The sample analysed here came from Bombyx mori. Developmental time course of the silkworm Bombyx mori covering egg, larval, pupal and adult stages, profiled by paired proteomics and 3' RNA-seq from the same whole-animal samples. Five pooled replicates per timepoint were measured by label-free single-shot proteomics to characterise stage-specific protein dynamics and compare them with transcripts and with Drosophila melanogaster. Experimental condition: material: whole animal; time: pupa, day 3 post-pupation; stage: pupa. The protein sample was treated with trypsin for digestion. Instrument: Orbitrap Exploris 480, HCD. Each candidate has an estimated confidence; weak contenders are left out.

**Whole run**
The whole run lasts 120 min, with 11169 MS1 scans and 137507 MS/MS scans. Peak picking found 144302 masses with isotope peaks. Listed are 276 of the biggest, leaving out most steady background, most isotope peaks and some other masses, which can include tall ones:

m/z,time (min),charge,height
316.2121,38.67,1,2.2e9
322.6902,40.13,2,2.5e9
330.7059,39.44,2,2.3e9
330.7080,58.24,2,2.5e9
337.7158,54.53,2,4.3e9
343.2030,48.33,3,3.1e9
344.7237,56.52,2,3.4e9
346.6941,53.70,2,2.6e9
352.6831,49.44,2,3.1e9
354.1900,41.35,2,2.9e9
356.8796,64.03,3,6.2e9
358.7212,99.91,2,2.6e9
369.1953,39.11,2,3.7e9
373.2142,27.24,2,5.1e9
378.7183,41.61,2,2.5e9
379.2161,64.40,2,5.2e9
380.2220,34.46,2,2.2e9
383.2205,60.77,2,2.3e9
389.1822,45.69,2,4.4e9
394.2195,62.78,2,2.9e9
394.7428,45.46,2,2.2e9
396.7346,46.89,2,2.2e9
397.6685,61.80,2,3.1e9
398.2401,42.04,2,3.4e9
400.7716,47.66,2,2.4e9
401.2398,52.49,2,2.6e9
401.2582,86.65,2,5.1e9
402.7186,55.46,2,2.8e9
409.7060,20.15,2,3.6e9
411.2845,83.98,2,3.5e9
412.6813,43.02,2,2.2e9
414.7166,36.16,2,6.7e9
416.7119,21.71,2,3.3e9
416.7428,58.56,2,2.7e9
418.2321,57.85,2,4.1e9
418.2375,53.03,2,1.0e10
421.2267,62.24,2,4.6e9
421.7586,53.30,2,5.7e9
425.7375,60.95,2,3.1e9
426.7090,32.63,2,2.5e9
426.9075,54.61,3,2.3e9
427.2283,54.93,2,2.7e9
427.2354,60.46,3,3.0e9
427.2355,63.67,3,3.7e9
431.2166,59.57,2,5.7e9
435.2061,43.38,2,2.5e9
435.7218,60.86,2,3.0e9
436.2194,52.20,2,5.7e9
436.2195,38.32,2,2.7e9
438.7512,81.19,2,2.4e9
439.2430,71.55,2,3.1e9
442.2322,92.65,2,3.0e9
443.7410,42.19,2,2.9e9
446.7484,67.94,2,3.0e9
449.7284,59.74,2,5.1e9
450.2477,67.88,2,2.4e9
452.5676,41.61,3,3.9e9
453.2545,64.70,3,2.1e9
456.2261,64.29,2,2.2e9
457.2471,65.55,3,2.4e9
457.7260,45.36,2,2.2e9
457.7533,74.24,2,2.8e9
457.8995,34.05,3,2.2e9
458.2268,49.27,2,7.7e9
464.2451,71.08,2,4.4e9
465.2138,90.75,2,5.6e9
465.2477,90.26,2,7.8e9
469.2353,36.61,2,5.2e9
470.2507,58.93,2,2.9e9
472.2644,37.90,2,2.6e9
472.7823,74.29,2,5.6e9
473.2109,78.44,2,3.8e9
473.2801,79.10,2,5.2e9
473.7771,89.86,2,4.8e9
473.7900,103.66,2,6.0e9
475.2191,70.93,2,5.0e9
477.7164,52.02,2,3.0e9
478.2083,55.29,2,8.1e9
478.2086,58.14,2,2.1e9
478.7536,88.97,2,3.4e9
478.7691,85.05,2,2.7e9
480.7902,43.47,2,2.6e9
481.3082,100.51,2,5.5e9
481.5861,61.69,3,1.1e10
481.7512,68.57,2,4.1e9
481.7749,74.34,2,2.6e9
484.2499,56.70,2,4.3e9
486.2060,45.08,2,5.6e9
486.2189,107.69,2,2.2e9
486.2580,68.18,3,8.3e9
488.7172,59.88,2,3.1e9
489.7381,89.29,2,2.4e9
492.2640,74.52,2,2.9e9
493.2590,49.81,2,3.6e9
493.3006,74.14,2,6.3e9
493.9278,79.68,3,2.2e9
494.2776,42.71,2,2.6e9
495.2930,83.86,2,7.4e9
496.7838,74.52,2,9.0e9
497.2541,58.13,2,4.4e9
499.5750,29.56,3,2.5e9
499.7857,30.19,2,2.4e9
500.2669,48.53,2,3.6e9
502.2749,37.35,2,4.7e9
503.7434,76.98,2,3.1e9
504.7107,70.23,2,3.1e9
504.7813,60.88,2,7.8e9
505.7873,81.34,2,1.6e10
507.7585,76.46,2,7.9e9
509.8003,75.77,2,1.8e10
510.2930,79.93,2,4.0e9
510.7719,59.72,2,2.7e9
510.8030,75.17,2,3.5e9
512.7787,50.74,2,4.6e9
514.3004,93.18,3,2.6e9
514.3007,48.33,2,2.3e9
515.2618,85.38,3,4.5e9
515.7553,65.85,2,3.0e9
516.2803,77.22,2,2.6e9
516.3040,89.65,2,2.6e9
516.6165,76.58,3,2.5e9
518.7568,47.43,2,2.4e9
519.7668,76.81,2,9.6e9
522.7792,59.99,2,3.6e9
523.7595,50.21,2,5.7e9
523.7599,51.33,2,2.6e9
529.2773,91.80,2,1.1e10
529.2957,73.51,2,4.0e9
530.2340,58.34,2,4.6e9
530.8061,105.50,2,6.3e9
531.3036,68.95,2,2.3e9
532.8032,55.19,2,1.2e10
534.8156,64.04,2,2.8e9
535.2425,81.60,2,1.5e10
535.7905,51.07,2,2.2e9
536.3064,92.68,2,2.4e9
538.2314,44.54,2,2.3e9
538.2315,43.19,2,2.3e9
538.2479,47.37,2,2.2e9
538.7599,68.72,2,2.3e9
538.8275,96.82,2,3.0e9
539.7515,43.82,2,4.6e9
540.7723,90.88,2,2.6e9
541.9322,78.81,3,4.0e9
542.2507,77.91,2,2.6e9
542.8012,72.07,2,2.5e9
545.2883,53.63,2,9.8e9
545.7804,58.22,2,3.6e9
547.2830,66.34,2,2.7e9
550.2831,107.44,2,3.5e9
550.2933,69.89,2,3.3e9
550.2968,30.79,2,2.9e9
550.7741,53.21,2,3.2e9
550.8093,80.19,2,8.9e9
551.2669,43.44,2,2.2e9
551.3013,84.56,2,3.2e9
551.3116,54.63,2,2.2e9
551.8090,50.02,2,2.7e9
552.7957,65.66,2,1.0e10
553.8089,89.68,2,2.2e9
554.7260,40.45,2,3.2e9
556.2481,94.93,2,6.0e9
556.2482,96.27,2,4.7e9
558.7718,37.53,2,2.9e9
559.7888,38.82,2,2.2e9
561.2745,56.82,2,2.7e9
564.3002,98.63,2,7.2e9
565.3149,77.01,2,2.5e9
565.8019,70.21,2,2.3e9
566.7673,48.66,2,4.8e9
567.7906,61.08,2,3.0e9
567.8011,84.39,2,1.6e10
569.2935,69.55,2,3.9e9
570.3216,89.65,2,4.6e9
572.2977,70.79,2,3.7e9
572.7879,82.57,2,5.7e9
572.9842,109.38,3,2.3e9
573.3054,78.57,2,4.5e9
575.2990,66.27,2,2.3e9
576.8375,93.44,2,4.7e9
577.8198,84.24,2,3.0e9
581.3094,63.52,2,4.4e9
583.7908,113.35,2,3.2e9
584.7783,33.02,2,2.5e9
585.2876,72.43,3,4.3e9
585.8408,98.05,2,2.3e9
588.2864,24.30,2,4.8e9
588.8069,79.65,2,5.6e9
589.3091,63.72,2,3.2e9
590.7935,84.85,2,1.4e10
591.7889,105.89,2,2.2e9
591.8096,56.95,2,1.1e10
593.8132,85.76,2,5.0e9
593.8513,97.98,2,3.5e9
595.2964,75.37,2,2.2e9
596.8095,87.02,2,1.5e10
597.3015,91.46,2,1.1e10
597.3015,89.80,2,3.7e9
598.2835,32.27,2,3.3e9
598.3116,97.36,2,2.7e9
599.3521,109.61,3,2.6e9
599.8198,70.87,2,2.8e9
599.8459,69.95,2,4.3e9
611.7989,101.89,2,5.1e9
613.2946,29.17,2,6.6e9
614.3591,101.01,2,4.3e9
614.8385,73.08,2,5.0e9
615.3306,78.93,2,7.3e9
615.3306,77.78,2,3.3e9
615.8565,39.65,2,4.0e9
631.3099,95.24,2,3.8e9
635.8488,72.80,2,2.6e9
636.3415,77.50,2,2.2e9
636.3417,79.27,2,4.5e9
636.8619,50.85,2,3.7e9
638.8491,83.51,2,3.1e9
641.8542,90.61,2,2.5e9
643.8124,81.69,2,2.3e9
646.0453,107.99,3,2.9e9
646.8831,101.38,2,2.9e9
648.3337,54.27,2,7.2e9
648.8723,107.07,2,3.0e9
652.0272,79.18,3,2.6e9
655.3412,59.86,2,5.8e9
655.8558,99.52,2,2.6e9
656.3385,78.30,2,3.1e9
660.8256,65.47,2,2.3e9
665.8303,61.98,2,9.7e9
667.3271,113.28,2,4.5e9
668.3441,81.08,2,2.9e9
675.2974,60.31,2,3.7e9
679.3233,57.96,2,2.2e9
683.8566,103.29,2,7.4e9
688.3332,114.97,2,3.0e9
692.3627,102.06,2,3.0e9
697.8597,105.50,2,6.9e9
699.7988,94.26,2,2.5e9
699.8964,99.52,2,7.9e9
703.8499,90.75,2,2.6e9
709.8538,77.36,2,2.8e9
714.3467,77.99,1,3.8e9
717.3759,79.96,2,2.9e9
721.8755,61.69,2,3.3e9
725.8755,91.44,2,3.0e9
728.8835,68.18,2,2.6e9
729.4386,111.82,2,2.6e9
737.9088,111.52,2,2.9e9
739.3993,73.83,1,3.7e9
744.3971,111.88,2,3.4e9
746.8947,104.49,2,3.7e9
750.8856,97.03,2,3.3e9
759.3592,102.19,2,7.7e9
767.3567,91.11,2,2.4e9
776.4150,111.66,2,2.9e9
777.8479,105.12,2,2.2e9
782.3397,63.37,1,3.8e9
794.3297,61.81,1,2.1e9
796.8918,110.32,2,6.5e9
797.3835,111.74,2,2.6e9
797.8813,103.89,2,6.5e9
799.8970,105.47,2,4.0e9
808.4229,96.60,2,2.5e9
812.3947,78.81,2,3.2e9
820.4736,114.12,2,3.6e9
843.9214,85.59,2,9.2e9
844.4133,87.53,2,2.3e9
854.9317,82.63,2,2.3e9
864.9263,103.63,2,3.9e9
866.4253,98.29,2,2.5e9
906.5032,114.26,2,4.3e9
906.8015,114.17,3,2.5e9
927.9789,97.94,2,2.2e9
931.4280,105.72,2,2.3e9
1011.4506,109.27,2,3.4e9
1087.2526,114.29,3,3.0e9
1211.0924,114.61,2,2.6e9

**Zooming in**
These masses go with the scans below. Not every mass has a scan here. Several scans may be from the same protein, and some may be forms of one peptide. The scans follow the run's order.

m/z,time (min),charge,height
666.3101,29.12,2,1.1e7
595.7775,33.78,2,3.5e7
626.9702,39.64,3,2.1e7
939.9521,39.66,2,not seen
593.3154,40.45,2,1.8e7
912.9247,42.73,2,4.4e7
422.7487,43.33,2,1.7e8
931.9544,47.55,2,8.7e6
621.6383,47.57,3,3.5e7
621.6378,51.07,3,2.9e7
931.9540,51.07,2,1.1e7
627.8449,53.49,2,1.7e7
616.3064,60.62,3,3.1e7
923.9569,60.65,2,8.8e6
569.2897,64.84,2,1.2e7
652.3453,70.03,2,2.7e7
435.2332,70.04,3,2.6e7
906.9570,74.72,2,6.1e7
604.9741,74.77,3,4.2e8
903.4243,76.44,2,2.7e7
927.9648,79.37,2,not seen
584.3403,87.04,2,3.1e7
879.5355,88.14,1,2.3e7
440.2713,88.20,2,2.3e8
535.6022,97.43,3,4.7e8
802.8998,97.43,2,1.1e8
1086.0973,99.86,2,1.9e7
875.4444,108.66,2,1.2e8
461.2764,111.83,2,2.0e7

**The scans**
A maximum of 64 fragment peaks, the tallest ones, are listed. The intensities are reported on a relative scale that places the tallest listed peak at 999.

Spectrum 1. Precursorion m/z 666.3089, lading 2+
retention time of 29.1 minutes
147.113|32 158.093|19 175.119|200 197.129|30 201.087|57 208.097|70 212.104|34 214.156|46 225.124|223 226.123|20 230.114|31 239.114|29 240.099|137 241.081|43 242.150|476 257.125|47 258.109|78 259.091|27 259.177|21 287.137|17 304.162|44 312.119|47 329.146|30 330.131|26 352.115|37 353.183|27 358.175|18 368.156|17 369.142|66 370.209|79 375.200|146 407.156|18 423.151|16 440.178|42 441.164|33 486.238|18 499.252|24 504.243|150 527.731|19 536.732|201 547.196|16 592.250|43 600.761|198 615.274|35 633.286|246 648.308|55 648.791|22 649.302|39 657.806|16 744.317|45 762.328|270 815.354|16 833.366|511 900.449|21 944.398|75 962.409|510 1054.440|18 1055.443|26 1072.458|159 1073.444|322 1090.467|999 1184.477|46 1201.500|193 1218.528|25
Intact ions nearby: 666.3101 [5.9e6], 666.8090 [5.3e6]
Best match: LQQEAEEEAER (almost certain, 99%)
From: Ensconsin-like (A0A8R2QZB3)
Peak annotations:
1090.467,y9
833.366,y7
962.409,y8
242.150,b2
1073.444,y9-NH3
762.328,y6
633.286,y5
225.124,b2-NH3
536.732,y9-H2O++
175.119,y1
600.761,y10-H2O++
1201.500,y10-NH3
1072.458,y9-H2O
504.243,y4
375.200,y3
240.099,int QE-H2O
370.209,b3
258.109,int QE
944.398,y8-H2O
201.087,int EA
312.119,int EAE-H2O
257.125,int QQ
214.156,a2
744.317,y6-H2O
304.162,y2
241.081,int EE-H2O
615.274,y5-H2O
230.114,int QE-CO
329.146,int QEA
259.091,int EE
353.183,b3-NH3
330.131,int EAE
1218.528,y10
499.252,b4
158.093,y1-NH3
358.175,y3-NH3
287.137,y2-NH3
815.354,y7-H2O

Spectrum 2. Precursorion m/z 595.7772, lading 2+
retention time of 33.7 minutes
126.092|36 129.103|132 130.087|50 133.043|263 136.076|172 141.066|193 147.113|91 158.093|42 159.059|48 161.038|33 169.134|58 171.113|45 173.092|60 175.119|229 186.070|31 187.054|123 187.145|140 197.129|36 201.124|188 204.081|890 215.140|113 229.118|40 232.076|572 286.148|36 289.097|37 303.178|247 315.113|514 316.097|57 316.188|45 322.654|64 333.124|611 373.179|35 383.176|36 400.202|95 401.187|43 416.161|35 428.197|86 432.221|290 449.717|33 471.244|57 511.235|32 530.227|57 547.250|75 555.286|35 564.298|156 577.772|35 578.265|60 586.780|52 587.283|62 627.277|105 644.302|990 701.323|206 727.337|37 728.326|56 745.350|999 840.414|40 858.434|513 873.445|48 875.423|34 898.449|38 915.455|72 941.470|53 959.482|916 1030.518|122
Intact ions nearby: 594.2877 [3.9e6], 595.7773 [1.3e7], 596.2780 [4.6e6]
Best match: C(cam)ATITPDEQR (almost certain, 99%)
From: Isocitrate dehydrogenase [NADP] (100101164, Q1HQ47)
Peak annotations:
745.350,y6
959.482,y8
204.081,a2
333.124,b3
232.076,b2
315.113,b3-H2O
858.434,y7
432.221,y3
133.043,a1
303.178,y2
175.119,y1
187.145,int TI-CO
1030.518,y9
215.140,int TI
627.277,y5-NH3
428.197,b4-H2O
322.654,y5++
173.092,int AT
471.244,y8-H2O++
530.227,y4-NH3
728.326,y6-NH3
941.470,y8-H2O
316.188,int TIT
158.093,y1-NH3
727.337,y6-H2O
197.129,int TI-H2O
373.179,y6++

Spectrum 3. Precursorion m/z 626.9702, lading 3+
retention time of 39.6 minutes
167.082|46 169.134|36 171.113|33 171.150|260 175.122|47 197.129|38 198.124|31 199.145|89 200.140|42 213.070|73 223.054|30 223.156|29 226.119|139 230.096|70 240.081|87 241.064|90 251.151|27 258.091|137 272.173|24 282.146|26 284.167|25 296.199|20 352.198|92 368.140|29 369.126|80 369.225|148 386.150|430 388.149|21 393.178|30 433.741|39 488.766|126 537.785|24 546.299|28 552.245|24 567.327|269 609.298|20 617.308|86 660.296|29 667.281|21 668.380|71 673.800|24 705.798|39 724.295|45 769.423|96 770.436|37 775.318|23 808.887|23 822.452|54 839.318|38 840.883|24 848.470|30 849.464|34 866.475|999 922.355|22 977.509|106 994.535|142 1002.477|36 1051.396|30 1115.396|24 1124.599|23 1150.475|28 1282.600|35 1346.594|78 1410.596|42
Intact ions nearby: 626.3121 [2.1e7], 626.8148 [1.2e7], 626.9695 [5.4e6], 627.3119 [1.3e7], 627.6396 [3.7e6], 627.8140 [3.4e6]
Best match: VVAAKPVVEM(ox)DGDEM(ox)TR (highly likely, 90%)
From: Isocitrate dehydrogenase [NADP] (100101164, Q1HQ47)
Peak annotations:
171.150,a2
199.145,b2
1346.594,y12-CH4SO
175.122,y1
724.295,y6
1410.596,y12
705.798,y12++
839.318,y7
1051.396,y9-CH4SO
660.296,y6-CH4SO
1150.475,y10-CH4SO
1115.396,y9
552.245,y4
673.800,y12-CH4SO++
840.883,y15++
775.318,y7-CH4SO
808.887,y15-CH4SO++
922.355,y8-CH4SO
667.281,y5
Probable second peptide in the scan: C(cam)PQPTTPTPPR (2+, m/z 626.31): b2 258.091, y2 272.173, y3 369.225, b3 386.150, y5 567.327, y7 769.423, y8 866.475, y9 994.535

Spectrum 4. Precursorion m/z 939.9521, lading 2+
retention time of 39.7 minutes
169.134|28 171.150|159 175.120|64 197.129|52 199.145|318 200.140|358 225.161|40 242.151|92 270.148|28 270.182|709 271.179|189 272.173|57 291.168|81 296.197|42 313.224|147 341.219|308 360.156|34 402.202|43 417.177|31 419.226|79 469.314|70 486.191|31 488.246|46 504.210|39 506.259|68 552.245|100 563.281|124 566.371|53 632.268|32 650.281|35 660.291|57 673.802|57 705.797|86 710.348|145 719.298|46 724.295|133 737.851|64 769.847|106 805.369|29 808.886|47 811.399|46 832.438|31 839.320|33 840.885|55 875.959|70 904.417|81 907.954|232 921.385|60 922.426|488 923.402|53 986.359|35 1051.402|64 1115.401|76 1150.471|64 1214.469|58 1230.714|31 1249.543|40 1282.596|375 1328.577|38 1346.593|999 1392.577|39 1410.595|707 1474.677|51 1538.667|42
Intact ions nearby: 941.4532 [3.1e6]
Same neutral mass as scan 3, at another charge and at about the same time. Recurring here: scan 3's y1, y4, y6, y7, y9, y12, y12++ and y15++.
Best match: VVAAKPVVEM(ox)DGDEM(ox)TR (almost certain, 99%)
From: Isocitrate dehydrogenase [NADP] (100101164, Q1HQ47)
Peak annotations:
1346.593,y12-CH4SO
270.182,b3
1410.595,y12
199.145,b2
341.219,b4
907.954,p-CH4SO++
271.179,int AAK
171.150,a2
313.224,a4
724.295,y6
769.847,y13++
552.245,y4
242.151,int VAA
705.797,y12++
1115.401,y9
469.314,b5
737.851,y13-CH4SO++
1051.402,y9-CH4SO
1150.471,y10-CH4SO
175.120,y1
1214.469,y10
673.802,y12-CH4SO++
840.885,y15++
566.371,b6
808.886,y15-CH4SO++
488.246,y4-CH4SO
296.197,int PVV
1249.543,y11-CH4SO
1392.577,y12-H2O
986.359,y8
839.320,y7
805.369,y14++

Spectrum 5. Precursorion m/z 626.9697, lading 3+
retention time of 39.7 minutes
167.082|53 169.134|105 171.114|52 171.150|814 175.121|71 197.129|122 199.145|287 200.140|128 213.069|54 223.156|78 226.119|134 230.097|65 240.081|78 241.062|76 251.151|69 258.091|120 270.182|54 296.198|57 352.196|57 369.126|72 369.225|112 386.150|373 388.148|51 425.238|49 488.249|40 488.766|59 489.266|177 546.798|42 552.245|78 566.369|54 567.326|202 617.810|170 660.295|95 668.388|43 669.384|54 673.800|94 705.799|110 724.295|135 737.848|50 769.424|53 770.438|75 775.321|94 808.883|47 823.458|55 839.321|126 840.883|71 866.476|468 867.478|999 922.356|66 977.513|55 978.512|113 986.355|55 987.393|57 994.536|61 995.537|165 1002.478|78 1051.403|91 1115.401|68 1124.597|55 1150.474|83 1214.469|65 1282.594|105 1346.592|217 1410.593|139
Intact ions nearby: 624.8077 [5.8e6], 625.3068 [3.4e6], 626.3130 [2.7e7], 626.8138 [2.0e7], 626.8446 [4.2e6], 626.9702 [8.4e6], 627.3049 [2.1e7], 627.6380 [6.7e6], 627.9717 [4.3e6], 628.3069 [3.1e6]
Same precursor as scan 3 and at about the same time. Recurring here: that scan's y1, y4, y6, y7, y9, y12, y12++ and y15++.
Best match: VVAAKPVVEM(ox)DGDEM(ox)TR (almost certain, 99%)
From: Isocitrate dehydrogenase [NADP] (100101164, Q1HQ47)
Peak annotations:
171.150,a2
199.145,b2
1346.592,y12-CH4SO
1410.593,y12
724.295,y6
839.321,y7
705.799,y12++
660.295,y6-CH4SO
775.321,y7-CH4SO
673.800,y12-CH4SO++
1051.403,y9-CH4SO
1150.474,y10-CH4SO
552.245,y4
840.883,y15++
175.121,y1
1115.401,y9
922.356,y8-CH4SO
1214.469,y10
296.198,int PVV
986.355,y8
270.182,b3
566.369,b6
425.238,int PVVE
808.883,y15-CH4SO++
488.249,y4-CH4SO
Probable second peptide in the scan: C(cam)PQPTTPTPPR (2+, m/z 626.31): b2 258.091, y3 369.225, b3 386.150, y5 567.326, y7 769.424, y8 866.476, y9 994.536

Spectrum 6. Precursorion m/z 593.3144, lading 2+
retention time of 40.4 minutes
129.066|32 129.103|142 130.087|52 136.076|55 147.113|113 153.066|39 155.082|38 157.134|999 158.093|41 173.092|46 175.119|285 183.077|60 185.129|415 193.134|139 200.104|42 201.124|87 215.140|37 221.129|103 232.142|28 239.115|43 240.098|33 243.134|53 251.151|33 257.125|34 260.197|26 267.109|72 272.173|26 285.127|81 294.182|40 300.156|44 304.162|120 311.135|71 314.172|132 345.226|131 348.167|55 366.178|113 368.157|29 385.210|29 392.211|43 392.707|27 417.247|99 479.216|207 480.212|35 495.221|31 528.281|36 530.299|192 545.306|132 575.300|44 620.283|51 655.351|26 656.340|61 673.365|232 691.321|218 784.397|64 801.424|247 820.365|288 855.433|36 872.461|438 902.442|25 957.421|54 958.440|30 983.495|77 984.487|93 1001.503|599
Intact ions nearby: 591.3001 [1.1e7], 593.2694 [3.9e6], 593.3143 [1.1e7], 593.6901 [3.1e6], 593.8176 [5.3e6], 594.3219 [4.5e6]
Best match: AIEAQQQLER (almost certain, 99%)
From: Ensconsin-like (A0A8R2QZB3)
Peak annotations:
157.134,a2
1001.503,y8
872.461,y7
185.129,b2
175.119,y1
801.424,y6
673.365,y5
314.172,b3
545.306,y4
304.162,y2
417.247,y3
984.487,y8-NH3
983.495,y8-H2O
784.397,y6-NH3
656.340,y5-NH3
243.134,int IE
392.211,y6-H2O++
200.104,int AQ
158.093,y1-NH3
215.140,int IE-CO
855.433,y7-NH3
528.281,y4-NH3
257.125,int QQ
385.210,b4
392.707,y6-NH3++
655.351,y5-H2O
Probable second peptide in the scan: DLHEAC(cam)DLGR (2+, m/z 593.27): y2 232.142, y3 345.226, b3 366.178, b4 495.221, y5 620.283, y6 691.321, y7 820.365, y8 957.421

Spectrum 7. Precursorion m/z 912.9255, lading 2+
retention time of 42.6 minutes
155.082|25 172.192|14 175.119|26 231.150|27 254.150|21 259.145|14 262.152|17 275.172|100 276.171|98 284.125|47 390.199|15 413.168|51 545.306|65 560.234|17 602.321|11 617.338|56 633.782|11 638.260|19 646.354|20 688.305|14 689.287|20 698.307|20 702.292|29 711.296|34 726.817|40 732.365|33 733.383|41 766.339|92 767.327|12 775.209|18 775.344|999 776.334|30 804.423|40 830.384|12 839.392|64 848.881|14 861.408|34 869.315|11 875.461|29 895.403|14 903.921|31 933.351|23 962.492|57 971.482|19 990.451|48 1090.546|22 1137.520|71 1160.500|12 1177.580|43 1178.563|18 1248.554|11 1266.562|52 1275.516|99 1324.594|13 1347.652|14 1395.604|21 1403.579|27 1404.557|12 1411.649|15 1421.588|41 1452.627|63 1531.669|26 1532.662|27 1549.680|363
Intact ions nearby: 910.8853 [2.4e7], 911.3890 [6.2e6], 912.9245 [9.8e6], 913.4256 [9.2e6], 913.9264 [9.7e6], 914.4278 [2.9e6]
Best match: GGLGESM(ox)SQSAASTPSVSR (highly likely, 90%)
From: Ensconsin-like (A0A8R2QZB3)
Peak annotations:
545.306,y5
962.492,y10
1177.580,y12
733.383,y7
804.423,y8
903.921,p-H2O++
875.461,y9
175.119,y1
1090.546,y11
646.354,y6
262.152,y2
1411.649,y14
1347.652,y14-CH4SO
Probable second peptide in the scan: FKPGEEFEEDRADGAK (2+, m/z 912.92): y3 275.172, b2 276.171, y4 390.199, y6 617.338, y7 732.365, y8 861.408, y9 990.451, y10 1137.520, y11 1266.562, y12 1395.604, y13 1452.627, y14 1549.680

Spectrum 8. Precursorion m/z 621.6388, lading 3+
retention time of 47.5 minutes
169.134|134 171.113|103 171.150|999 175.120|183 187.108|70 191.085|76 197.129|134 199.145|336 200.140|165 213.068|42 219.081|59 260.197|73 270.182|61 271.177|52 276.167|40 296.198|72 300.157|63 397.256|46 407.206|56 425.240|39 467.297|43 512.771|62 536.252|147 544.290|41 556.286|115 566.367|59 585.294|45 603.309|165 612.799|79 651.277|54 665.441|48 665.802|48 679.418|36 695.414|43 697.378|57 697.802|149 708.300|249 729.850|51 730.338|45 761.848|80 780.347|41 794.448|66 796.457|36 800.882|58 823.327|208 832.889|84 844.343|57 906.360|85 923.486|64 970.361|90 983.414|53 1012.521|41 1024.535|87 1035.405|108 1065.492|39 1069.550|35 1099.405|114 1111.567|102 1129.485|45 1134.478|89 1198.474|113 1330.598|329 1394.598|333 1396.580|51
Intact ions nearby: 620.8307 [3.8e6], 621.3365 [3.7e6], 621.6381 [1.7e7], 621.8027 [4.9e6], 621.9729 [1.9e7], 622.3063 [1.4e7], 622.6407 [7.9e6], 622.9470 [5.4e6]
Against scan 5, the neutral mass is about 15.99 Da lighter. Shared peaks include scan 5's b2, b3, b6 and y1. Moved by the same mass: that scan's y4 to 536.252, y6 to 708.300, y7 to 823.327, y8 to 970.361, y9 to 1099.405.
Best match: VVAAKPVVEM(ox)DGDEMTR (almost certain, 99%)
From: Isocitrate dehydrogenase [NADP] (100101164, Q1HQ47)
Peak annotations:
171.150,a2
199.145,b2
1394.598,y12
1330.598,y12-CH4SO
708.300,y6
823.327,y7
175.120,y1
200.140,int AK
697.802,y12++
536.252,y4
169.134,int PV-CO
197.129,int PV
1099.405,y9
1198.474,y10
1035.405,y9-CH4SO
171.113,int VA
970.361,y8
1134.478,y10-CH4SO
906.360,y8-CH4SO
832.889,y15++
761.848,y13++
296.198,int PVV
270.182,b3
566.367,b6
800.882,y15-CH4SO++
407.206,y3
651.277,y5
271.177,int AAK
729.850,y13-CH4SO++
665.802,y12-CH4SO++
665.441,b7
276.167,y2
425.240,int PVVE

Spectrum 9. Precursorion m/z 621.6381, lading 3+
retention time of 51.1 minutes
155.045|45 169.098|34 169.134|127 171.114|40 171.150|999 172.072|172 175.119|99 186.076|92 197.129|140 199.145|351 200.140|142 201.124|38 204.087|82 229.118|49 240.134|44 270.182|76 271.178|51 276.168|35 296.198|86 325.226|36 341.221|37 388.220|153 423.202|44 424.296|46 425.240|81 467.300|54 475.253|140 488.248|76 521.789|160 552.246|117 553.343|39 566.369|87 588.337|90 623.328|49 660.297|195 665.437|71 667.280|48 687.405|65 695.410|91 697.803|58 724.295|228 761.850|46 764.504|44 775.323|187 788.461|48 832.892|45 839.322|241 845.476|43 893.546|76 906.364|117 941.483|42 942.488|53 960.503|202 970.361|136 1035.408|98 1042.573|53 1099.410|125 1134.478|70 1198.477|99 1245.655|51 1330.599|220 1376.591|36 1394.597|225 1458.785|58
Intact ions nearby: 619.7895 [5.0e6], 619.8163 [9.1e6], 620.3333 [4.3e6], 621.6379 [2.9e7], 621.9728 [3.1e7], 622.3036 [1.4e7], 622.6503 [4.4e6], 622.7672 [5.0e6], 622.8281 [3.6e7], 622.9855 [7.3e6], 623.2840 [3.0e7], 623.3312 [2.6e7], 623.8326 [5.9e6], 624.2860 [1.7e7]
Same precursor as scan 8, but 4 min later. A modification may sit on another residue here, which would move the fragments between the two sites. The peaks in common include scan 8's y2, y8, y9, y10, y12, y12++, y13++ and y15++.
Best match: VVAAKPVVEMDGDEM(ox)TR (almost certain, 99%)
From: Isocitrate dehydrogenase [NADP] (100101164, Q1HQ47)
Peak annotations:
171.150,a2
199.145,b2
839.322,y7
724.295,y6
1394.597,y12
1330.599,y12-CH4SO
660.297,y6-CH4SO
775.323,y7-CH4SO
200.140,int AK
197.129,int PV
970.361,y8
169.134,int PV-CO
1099.410,y9
906.364,y8-CH4SO
552.246,y4
1198.477,y10
175.119,y1
1035.408,y9-CH4SO
566.369,b6
296.198,int PVV
425.240,int PVVE
488.248,y4-CH4SO
893.546,b9
270.182,b3
665.437,b7
1134.478,y10-CH4SO
697.803,y12++
271.178,int AAK
229.118,int VE
667.280,y5
761.850,y13++
424.296,int KPVV
832.892,y15++
423.202,y3
764.504,b8
171.114,int VA
201.124,int VE-CO
341.221,b4
1376.591,y12-H2O
325.226,int KPV
276.168,y2

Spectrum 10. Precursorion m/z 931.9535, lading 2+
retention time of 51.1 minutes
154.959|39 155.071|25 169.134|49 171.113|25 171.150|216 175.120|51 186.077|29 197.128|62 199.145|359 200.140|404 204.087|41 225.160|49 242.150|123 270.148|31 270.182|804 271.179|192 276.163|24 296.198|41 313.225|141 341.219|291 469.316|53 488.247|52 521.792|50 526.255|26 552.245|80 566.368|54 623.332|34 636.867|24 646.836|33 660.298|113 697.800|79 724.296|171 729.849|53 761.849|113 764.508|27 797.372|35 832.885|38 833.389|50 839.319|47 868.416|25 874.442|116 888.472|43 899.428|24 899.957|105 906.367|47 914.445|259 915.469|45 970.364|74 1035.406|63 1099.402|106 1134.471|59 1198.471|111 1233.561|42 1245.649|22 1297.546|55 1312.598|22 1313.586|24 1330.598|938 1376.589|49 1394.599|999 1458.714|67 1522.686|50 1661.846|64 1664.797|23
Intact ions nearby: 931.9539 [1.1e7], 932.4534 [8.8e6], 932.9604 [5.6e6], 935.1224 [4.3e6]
The same neutral mass as scan 9, in a different charge state and at about the same time. Shared peaks include that scan's y7, y8, y9, y10, y12, y12++, y13++ and y15++.
Best match: VVAAKPVVEMDGDEM(ox)TR (almost certain, 99%)
From: Isocitrate dehydrogenase [NADP] (100101164, Q1HQ47)
Peak annotations:
1394.599,y12
1330.598,y12-CH4SO
270.182,b3
200.140,int AK
199.145,b2
341.219,b4
171.150,a2
271.179,int AAK
724.296,y6
313.225,a4
242.150,int VAA
660.298,y6-CH4SO
761.849,y13++
1198.471,y10
1099.402,y9
899.957,p-CH4SO++
552.245,y4
697.800,y12++
970.364,y8
1035.406,y9-CH4SO
197.128,int PV
1134.471,y10-CH4SO
1297.546,y11
566.368,b6
729.849,y13-CH4SO++
469.316,b5
488.247,y4-CH4SO
175.120,y1
1522.686,y13
833.389,y15++ 13C
1376.589,y12-H2O
169.134,int PV-CO
839.319,y7
906.367,y8-CH4SO
296.198,int PVV
832.885,y15++
797.372,y14++
764.508,b8
171.113,int VA
276.163,y2

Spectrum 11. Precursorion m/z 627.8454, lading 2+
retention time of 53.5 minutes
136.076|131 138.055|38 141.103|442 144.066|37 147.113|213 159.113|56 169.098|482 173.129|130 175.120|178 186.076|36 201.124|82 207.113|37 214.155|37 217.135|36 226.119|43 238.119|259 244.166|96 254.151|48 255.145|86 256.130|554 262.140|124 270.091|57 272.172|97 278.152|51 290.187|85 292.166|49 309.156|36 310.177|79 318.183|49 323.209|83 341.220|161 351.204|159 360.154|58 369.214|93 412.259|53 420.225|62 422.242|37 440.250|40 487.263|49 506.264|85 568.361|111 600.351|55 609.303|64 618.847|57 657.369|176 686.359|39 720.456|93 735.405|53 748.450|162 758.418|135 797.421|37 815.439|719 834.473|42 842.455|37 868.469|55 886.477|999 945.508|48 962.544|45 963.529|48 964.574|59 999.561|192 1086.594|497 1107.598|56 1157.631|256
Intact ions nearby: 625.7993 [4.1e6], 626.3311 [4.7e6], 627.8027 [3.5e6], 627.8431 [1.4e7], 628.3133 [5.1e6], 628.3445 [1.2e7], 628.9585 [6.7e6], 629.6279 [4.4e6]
Best match: PASIAGTGLNTPR (almost certain, 99%)
From: Ensconsin-like (A0A8R2QZB3)
Peak annotations:
886.477,y9
815.439,y8
256.130,b3
1086.594,y11
169.098,b2
141.103,a2
238.119,b3-H2O
1157.631,y12
999.561,y10
175.120,y1
657.369,y6
341.220,a4
351.204,b4-H2O
758.418,y7
173.129,int SI-CO
272.172,y2
369.214,b4
255.145,y2-NH3
201.124,int SI
600.351,y5
868.469,y9-H2O
412.259,a5
487.263,y4
440.250,b5
422.242,b5-H2O
797.421,y8-H2O

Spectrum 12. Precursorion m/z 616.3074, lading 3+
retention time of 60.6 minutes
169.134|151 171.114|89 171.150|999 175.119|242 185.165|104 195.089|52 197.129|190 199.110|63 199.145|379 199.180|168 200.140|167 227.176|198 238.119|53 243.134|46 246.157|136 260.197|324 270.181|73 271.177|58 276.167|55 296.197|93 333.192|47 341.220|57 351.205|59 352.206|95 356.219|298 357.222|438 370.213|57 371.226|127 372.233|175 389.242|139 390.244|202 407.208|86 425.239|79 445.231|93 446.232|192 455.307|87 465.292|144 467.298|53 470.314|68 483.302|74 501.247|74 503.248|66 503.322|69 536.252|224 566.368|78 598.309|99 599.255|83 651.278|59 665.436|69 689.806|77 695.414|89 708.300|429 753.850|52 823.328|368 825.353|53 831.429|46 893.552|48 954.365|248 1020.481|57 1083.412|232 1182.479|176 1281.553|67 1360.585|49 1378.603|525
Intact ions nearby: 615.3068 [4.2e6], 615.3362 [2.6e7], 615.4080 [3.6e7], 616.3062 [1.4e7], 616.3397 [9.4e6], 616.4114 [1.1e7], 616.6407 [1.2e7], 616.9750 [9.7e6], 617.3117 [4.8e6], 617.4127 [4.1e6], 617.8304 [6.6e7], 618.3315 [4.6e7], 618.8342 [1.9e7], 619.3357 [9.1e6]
Compared with scan 10, the neutral mass is about 15.99 Da lighter. The peaks in common include scan 10's b2, b3, b4, b6, y1 and y2. Shifted by that mass: that scan's y4 to 536.252, y6 to 708.300, y7 to 823.328, y8 to 954.365, y9 to 1083.412.
Best match: VVAAKPVVEMDGDEMTR (almost certain, 99%)
From: Isocitrate dehydrogenase [NADP] (100101164, Q1HQ47)
Peak annotations:
171.150,a2
1378.603,y12
708.300,y6
199.145,b2
823.328,y7
954.365,y8
175.119,y1
1083.412,y9
536.252,y4
197.129,int PV
1182.479,y10
200.140,int AK
169.134,int PV-CO
296.197,int PVV
171.114,int VA
407.208,y3
425.239,int PVVE
566.368,b6
689.806,y12++
270.181,b3
665.436,b7
1281.553,y11
651.278,y5
271.177,int AAK
341.220,b4
276.167,y2
753.850,y13++
1360.585,y12-H2O
893.552,b9

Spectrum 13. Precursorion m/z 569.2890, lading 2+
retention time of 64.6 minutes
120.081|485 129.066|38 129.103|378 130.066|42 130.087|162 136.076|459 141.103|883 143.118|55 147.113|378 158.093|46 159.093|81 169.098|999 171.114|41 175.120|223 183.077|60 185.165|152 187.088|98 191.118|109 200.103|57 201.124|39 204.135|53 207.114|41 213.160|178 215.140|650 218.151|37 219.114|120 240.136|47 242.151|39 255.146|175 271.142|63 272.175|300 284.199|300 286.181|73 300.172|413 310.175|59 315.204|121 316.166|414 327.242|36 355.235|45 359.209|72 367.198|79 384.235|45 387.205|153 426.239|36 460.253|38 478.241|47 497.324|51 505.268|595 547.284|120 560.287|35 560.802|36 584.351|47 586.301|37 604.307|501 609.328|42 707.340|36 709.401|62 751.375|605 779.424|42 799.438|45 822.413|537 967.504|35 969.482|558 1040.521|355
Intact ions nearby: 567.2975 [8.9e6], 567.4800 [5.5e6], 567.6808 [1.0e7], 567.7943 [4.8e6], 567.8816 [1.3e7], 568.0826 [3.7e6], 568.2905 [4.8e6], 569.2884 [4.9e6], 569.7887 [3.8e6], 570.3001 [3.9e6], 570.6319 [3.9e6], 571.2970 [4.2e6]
Best match: PAFAFGSSTPR (almost certain, 99%)
From: Ensconsin-like (A0A8R2QZB3)
Peak annotations:
169.098,b2
141.103,a2
751.375,y7
969.482,y9
822.413,y8
604.307,y6
120.081,imm F
316.166,b3
1040.521,y10
272.175,y2
175.120,y1
255.146,y2-NH3
387.205,b4
547.284,y5
219.114,int AF
191.118,int AF-CO
359.209,a4
158.093,y1-NH3
460.253,y4
586.301,y6-H2O
560.287,p-H2O++

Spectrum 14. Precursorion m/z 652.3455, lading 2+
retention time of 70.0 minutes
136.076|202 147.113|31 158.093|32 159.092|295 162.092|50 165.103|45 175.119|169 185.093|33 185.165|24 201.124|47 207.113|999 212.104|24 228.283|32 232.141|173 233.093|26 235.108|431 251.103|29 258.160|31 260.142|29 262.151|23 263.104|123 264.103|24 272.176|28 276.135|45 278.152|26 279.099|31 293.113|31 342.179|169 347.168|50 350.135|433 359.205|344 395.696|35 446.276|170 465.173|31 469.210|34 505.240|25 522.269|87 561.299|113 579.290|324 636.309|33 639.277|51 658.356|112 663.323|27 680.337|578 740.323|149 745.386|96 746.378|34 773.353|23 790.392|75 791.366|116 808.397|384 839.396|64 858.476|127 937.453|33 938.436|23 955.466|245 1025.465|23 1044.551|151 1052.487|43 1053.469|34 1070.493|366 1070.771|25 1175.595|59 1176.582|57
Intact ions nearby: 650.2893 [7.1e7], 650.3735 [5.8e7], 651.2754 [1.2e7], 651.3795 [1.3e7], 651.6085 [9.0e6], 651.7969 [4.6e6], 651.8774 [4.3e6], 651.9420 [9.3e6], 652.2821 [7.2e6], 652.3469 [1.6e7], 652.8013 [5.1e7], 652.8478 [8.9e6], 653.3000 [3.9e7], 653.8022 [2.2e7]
Best match: KMWLSPN(deam)GTIR (almost certain, 99%)
From: Isocitrate dehydrogenase [NADP] (100101164, Q1HQ47)
Peak annotations:
579.290,y10-H2O++
159.092,imm W
446.276,y4
175.119,y1
1044.551,y9
858.476,y8
561.299,y5
658.356,y6
745.386,y7
1175.595,y10
158.093,y1-NH3
260.142,b2

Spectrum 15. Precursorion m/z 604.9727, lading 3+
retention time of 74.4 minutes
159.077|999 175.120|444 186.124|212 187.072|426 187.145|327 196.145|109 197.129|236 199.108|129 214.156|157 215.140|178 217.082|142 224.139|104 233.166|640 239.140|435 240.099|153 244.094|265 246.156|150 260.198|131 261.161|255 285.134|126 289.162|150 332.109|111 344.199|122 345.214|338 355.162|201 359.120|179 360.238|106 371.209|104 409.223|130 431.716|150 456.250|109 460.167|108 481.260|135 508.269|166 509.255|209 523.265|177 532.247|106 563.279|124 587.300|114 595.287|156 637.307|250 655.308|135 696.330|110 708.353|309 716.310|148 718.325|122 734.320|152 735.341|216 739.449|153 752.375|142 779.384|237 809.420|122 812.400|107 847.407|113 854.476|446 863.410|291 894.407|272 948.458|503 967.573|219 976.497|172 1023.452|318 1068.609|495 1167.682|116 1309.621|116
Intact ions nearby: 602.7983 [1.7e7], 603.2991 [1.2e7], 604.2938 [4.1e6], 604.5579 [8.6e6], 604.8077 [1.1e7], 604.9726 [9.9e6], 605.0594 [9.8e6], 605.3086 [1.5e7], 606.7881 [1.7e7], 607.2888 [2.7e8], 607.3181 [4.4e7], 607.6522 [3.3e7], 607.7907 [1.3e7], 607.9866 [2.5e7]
Best match: DATDDQVTIDSAHAILK (almost certain, 99%)
From: Isocitrate dehydrogenase [NADP] (100101164, Q1HQ47)
Peak annotations:
159.077,a2
1068.609,y10
854.476,y8
187.072,b2
187.145,y3++
359.120,int DDQ
739.449,y7
260.198,y2
1167.682,y11
332.109,int TDD
460.167,int TDDQ
Probable second peptide in the scan: QLFHPEQLITGKEDAANNYAR (4+, m/z 604.56): y1 175.120, y2 246.156, y3 409.223, y4 523.265, y5 637.307, b6 752.375, y7 779.384, y8 894.407, y9 1023.452, y12 1309.621

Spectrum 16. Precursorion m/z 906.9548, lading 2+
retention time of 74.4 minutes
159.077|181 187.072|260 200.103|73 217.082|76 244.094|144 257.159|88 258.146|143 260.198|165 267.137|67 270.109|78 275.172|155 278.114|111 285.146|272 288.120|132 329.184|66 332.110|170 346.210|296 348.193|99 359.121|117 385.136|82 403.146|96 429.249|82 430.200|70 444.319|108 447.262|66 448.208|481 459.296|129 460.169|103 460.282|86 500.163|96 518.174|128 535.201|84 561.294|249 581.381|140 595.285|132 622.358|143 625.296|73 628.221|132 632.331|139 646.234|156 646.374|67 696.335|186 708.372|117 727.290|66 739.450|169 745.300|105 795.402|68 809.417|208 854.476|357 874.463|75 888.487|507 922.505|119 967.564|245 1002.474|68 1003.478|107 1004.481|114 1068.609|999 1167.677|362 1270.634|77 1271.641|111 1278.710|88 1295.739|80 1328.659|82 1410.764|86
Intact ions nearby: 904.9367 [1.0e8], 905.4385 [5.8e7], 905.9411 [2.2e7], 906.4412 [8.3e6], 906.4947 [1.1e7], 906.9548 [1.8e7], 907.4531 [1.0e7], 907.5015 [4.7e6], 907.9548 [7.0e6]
Same neutral mass as scan 15, at another charge and at about the same time. The peaks in common include that scan's b2, y2, y7, y8, y10 and y11.
Best match: DATDDQVTIDSAHAILK (almost certain, 99%)
From: Isocitrate dehydrogenase [NADP] (100101164, Q1HQ47)
Peak annotations:
1068.609,y10
1167.677,y11
854.476,y8
187.072,b2
967.564,y9
159.077,a2
332.110,int TDD
739.450,y7
260.198,y2
646.234,b6
244.094,int DQ
581.381,y5
628.221,b6-H2O
288.120,b3
518.174,b5
359.121,int DDQ
444.319,y4
745.300,b7
460.169,int TDDQ
500.163,b5-H2O
403.146,b4
1278.710,y12-NH3
1410.764,y13
385.136,b4-H2O
1295.739,y12
270.109,b3-H2O
217.082,int TD
329.184,int QVT
727.290,b7-H2O

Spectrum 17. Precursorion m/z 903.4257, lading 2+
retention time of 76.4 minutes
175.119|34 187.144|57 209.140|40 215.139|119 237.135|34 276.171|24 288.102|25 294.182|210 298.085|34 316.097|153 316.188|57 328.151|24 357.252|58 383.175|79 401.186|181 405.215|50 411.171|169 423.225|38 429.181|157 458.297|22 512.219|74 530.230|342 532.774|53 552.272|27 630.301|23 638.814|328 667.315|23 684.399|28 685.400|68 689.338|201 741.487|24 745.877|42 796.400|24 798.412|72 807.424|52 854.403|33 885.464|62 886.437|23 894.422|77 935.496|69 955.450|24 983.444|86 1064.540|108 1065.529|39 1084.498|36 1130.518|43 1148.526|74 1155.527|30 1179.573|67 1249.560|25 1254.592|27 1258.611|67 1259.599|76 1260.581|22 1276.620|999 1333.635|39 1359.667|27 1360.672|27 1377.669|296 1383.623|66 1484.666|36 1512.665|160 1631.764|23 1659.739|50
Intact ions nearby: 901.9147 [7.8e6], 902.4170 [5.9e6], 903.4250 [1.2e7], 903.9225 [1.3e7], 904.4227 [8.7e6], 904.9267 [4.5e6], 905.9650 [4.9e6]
Best match: C(pyrocam)ATITPDEQRVEEFK (more likely than not, 75%)
From: Isocitrate dehydrogenase [NADP] (100101164, Q1HQ47), if the peptide is right
Peak annotations:
1276.620,y10
530.230,b5
638.814,y10++
1377.669,y11
294.182,y2
689.338,y11++
401.186,a4
411.171,b4-H2O
1512.665,b13
429.181,b4
316.097,b3
215.139,int TI
1064.540,y8
894.422,p-H2O++
1259.599,y10-NH3
512.219,b5-H2O
935.496,y7
1258.611,y10-H2O
1179.573,y9
1383.623,b12
187.144,int TI-CO
316.188,int TIT
532.774,y8++
405.215,y3-H2O
1659.739,b14
745.877,y12++
423.225,y3
1484.666,a13
298.085,b3-H2O
1360.672,y11-H2O 13C
1254.592,b11
552.272,y4
1359.667,y11-H2O
288.102,a3
276.171,y2-H2O
796.400,y13++
630.301,y10-NH3++

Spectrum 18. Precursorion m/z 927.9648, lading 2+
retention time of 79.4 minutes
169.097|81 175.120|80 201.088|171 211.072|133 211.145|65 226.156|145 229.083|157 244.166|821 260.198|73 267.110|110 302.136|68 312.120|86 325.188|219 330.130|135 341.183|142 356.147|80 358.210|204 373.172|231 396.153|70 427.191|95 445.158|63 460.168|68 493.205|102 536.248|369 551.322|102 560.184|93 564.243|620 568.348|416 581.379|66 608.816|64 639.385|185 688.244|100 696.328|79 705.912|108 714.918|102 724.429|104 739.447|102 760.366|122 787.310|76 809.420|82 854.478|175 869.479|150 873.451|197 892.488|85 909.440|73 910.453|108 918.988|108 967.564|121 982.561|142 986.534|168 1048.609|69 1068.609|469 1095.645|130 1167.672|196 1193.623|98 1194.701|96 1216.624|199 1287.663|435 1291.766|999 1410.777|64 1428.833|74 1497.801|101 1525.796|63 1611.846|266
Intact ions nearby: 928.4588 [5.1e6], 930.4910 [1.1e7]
Relative to scan 15, this peptide measures about 42.02 Da heavier. Recurring here: scan 15's y2, y7, y8, y10 and y11.
Best match: (ac)-DATDDQVTIDSAHAILK (more likely than not, 75%)
From: Isocitrate dehydrogenase [NADP] (100101164, Q1HQ47), if the peptide is right
Peak annotations:
1068.609,y10
1167.672,y11
854.478,y8
201.088,a2
229.083,b2
330.130,b3
211.072,b2-H2O
967.564,y9
739.447,y7
688.244,b6
560.184,b5
312.120,b3-H2O
787.310,b7
260.198,y2
302.136,a3
460.168,int TDDQ
581.379,y5
1410.777,y13
1525.796,y14
445.158,b4

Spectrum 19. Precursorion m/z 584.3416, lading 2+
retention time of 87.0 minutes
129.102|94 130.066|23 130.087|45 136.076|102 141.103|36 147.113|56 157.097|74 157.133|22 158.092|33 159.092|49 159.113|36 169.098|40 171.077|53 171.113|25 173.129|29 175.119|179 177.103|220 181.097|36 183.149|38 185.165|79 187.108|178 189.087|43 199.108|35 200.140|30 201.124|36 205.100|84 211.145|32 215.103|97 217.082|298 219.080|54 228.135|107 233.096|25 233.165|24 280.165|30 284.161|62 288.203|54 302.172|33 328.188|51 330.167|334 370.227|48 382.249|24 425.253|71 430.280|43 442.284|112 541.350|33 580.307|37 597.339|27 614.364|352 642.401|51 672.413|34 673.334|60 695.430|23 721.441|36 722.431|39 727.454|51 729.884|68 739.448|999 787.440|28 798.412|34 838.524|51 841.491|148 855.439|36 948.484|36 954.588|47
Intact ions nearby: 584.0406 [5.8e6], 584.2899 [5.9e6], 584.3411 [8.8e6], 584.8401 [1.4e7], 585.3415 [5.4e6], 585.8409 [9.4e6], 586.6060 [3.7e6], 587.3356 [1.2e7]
Best match: TDLVPTVPLGR (almost certain, 99%)
From: Ensconsin-like (A0A8R2QZB3)
Peak annotations:
739.448,y7
330.167,b3
217.082,b2
175.119,y1
442.284,y4
425.253,y4-NH3
642.401,y6
328.188,int DLV
838.524,y8
370.227,y7++
189.087,a2
722.431,y7-NH3
183.149,int PL-CO
181.097,int PT-H2O
721.441,y7-H2O
201.124,int TV
199.108,int PT
158.092,y1-NH3
541.350,y5
302.172,a3
211.145,int PL
173.129,int TV-CO
171.113,int LG

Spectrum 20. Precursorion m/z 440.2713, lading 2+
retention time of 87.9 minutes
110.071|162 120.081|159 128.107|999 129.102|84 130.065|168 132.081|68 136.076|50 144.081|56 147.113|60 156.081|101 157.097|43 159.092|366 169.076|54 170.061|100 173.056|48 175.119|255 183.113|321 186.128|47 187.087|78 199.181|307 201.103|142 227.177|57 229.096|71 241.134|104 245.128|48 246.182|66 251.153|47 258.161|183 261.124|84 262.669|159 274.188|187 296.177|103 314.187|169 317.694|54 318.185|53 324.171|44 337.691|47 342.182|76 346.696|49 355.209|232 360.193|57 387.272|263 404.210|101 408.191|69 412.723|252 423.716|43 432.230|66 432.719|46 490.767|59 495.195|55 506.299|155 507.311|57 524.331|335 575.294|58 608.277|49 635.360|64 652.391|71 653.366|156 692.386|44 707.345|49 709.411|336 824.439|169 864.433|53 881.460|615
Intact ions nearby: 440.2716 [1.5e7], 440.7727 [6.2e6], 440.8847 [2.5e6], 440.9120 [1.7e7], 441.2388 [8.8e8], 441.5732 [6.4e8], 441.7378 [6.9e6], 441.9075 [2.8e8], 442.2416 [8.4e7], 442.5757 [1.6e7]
Best match: LIFPYVK (highly likely, 90%)
From: Isocitrate dehydrogenase [NADP] (100101164, Q1HQ47)
Peak annotations:
199.181,a2
120.081,imm F
653.366,y5
506.299,y4
129.102,y1-H2O
246.182,y2
147.113,y1
227.177,b2
136.076,imm Y

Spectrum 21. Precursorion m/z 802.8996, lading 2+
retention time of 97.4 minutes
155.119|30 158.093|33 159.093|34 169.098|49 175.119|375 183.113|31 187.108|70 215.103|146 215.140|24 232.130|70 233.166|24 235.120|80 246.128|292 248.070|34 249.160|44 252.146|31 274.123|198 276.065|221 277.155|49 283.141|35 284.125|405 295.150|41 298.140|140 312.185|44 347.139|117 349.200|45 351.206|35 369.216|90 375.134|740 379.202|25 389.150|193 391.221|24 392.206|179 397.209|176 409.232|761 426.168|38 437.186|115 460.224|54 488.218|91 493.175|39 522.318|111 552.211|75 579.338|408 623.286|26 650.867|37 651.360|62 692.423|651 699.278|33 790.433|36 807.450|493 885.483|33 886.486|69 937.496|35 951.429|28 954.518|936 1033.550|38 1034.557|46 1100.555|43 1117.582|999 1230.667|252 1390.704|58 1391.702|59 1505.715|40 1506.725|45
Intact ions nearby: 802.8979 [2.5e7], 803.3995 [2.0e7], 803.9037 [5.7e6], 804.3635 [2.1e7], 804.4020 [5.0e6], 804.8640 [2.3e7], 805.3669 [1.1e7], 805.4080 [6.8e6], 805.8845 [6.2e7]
Best match: VDC(cam)LYFDLGLPHR (almost certain, 99%)
From: Isocitrate dehydrogenase [NADP] (100101164, Q1HQ47)
Peak annotations:
1117.582,y9
954.518,y8
409.232,y3
375.134,b3
692.423,y6
807.450,y7
579.338,y5
175.119,y1
246.128,int C(cam)L-CO
1230.667,y10
276.065,int DC(cam)
274.123,int C(cam)L
389.150,int DC(cam)L
392.206,y3-NH3
215.103,b2
347.139,a3
437.186,int C(cam)LY
522.318,y4
488.218,b4
235.120,int PH
552.211,int DC(cam)LY
187.108,a2
1391.702,y11 13C
1390.704,y11
460.224,a4
277.155,int LY
1506.725,y12 13C
249.160,int LY-CO
1100.555,y9-NH3
295.150,y2-NH3
1505.715,y12
426.168,int YFD
937.496,y8-NH3
248.070,int DC(cam)-CO
158.093,y1-NH3
391.221,y3-H2O

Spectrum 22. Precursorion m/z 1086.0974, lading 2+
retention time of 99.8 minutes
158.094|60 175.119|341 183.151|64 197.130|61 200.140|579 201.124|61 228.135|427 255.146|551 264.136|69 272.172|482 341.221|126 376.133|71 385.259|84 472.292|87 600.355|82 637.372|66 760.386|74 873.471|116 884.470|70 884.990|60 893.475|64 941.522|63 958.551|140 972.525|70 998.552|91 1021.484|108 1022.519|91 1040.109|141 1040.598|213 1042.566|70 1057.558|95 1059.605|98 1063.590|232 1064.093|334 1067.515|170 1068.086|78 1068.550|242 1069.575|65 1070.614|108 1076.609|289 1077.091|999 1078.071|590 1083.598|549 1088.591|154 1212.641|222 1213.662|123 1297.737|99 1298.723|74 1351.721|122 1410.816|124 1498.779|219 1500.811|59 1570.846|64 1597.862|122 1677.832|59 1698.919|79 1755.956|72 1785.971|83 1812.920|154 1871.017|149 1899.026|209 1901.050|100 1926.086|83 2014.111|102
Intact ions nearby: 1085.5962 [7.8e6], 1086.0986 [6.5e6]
Best match: NILGGTVFREPILC(cam)QSIPR isolated at M+1 (almost certain, 99%)
From: Isocitrate dehydrogenase [NADP] (100101164, Q1HQ47)
Peak annotations:
1077.091,p-NH3++
200.140,a2
255.146,y2-NH3
1083.598,y9
272.172,y2
228.135,b2
175.119,y1
1076.609,p-H2O++
1212.641,y10
1498.779,y12-NH3
1899.026,b17
1812.920,y16-NH3
958.551,b9
341.221,b3
1410.816,b13
1597.862,y13-NH3
1351.721,y11-NH3
873.471,y7
1297.737,b12
998.552,b18++
472.292,y4
385.259,y3
1785.971,b16
600.355,y5
1698.919,b15
760.386,y6
1755.956,y15-NH3
376.133,int C(cam)QS
884.470,b16-H2O++
637.372,b7-H2O
1069.575,b10-H2O
893.475,b16++
1570.846,b14
941.522,b9-NH3
201.124,int TV
158.094,y1-NH3

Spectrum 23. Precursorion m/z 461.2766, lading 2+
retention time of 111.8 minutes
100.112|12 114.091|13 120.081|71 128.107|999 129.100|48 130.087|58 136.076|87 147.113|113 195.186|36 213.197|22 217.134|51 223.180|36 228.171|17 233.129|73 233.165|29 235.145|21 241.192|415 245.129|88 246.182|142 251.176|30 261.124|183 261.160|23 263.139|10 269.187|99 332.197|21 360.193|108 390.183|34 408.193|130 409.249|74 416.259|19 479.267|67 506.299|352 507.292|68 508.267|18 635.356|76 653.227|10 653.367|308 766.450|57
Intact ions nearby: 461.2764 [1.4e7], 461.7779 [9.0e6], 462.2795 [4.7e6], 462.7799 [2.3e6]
Relative to scan 20, this peptide measures about 42.01 Da heavier. Shared peaks include scan 20's y1, y2, y4 and y5. Moved by the same mass: that scan's b2 to 269.187.
Best match: (ac)-LIFPYVK (highly likely, 90%)
From: Isocitrate dehydrogenase [NADP] (100101164, Q1HQ47)
Peak annotations:
128.107,a1
241.192,a2
506.299,y4
653.367,y5
261.124,int PY
246.182,y2
408.193,int FPY
147.113,y1
360.193,int PYV
269.187,b2
245.129,int FP
136.076,imm Y
409.249,y3
233.129,int PY-CO
120.081,imm F
130.087,y1-NH3
766.450,y6
217.134,int FP-CO
251.176,b2-H2O
233.165,int IF-CO
261.160,int IF
235.145,int YV-CO
416.259,b3
228.171,y2-H2O
263.139,int YV

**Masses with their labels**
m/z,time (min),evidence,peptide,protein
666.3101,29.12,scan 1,LQQEAEEEAER,Ensconsin-like (A0A8R2QZB3)
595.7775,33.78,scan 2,C(cam)ATITPDEQR,Isocitrate dehydrogenase [NADP] (Q1HQ47)
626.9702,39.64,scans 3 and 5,VVAAKPVVEM(ox)DGDEM(ox)TR,Isocitrate dehydrogenase [NADP] (Q1HQ47)
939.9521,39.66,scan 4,VVAAKPVVEM(ox)DGDEM(ox)TR,Isocitrate dehydrogenase [NADP] (Q1HQ47)
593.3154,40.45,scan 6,AIEAQQQLER,Ensconsin-like (A0A8R2QZB3)
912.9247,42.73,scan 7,GGLGESM(ox)SQSAASTPSVSR,Ensconsin-like (A0A8R2QZB3)
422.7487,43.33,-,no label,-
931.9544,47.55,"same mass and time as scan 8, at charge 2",VVAAKPVVEM(ox)DGDEMTR,Isocitrate dehydrogenase [NADP] (Q1HQ47)
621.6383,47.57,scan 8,VVAAKPVVEM(ox)DGDEMTR,Isocitrate dehydrogenase [NADP] (Q1HQ47)
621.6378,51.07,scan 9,VVAAKPVVEMDGDEM(ox)TR,Isocitrate dehydrogenase [NADP] (Q1HQ47)
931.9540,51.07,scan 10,VVAAKPVVEMDGDEM(ox)TR,Isocitrate dehydrogenase [NADP] (Q1HQ47)
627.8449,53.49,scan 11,PASIAGTGLNTPR,Ensconsin-like (A0A8R2QZB3)
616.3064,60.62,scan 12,VVAAKPVVEMDGDEMTR,Isocitrate dehydrogenase [NADP] (Q1HQ47)
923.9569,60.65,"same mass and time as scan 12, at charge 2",VVAAKPVVEMDGDEMTR,Isocitrate dehydrogenase [NADP] (Q1HQ47)
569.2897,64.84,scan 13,PAFAFGSSTPR,Ensconsin-like (A0A8R2QZB3)
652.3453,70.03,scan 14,KMWLSPN(deam)GTIR,Isocitrate dehydrogenase [NADP] (Q1HQ47)
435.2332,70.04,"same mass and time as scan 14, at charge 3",KMWLSPN(deam)GTIR,Isocitrate dehydrogenase [NADP] (Q1HQ47)
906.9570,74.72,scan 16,DATDDQVTIDSAHAILK,Isocitrate dehydrogenase [NADP] (Q1HQ47)
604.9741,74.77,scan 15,DATDDQVTIDSAHAILK,Isocitrate dehydrogenase [NADP] (Q1HQ47)
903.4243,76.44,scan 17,C(pyrocam)ATITPDEQRVEEFK (uncertain),"Isocitrate dehydrogenase [NADP] (Q1HQ47), if the peptide is right"
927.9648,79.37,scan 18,(ac)-DATDDQVTIDSAHAILK (uncertain),"Isocitrate dehydrogenase [NADP] (Q1HQ47), if the peptide is right"
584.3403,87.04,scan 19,TDLVPTVPLGR,Ensconsin-like (A0A8R2QZB3)
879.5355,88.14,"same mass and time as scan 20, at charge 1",LIFPYVK,Isocitrate dehydrogenase [NADP] (Q1HQ47)
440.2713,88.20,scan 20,LIFPYVK,Isocitrate dehydrogenase [NADP] (Q1HQ47)
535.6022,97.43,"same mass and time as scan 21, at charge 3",VDC(cam)LYFDLGLPHR,Isocitrate dehydrogenase [NADP] (Q1HQ47)
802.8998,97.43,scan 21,VDC(cam)LYFDLGLPHR,Isocitrate dehydrogenase [NADP] (Q1HQ47)
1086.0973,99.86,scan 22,NILGGTVFREPILC(cam)QSIPR isolated at M+1,Isocitrate dehydrogenase [NADP] (Q1HQ47)
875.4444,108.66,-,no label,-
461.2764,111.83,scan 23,(ac)-LIFPYVK,Isocitrate dehydrogenase [NADP] (Q1HQ47)

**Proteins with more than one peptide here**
- Scans 1, 6, 7, 11, 13 and 19: 6 peptides of Ensconsin-like (A0A8R2QZB3). These scans cover residues 120-130, 209-219, 287-318, 533-543 and 576-585 of its 863 residues.
- Scans 2, 3, 4, 5, 8, 9, 10, 12, 14, 15, 16, 20, 21, 22 and 23: 7 peptides of Isocitrate dehydrogenase [NADP] (100101164, Q1HQ47). These scans cover residues 29-45, 55-91, 98-107 and 115-144 of its 435 residues. Scans 17 and 18 may belong here too.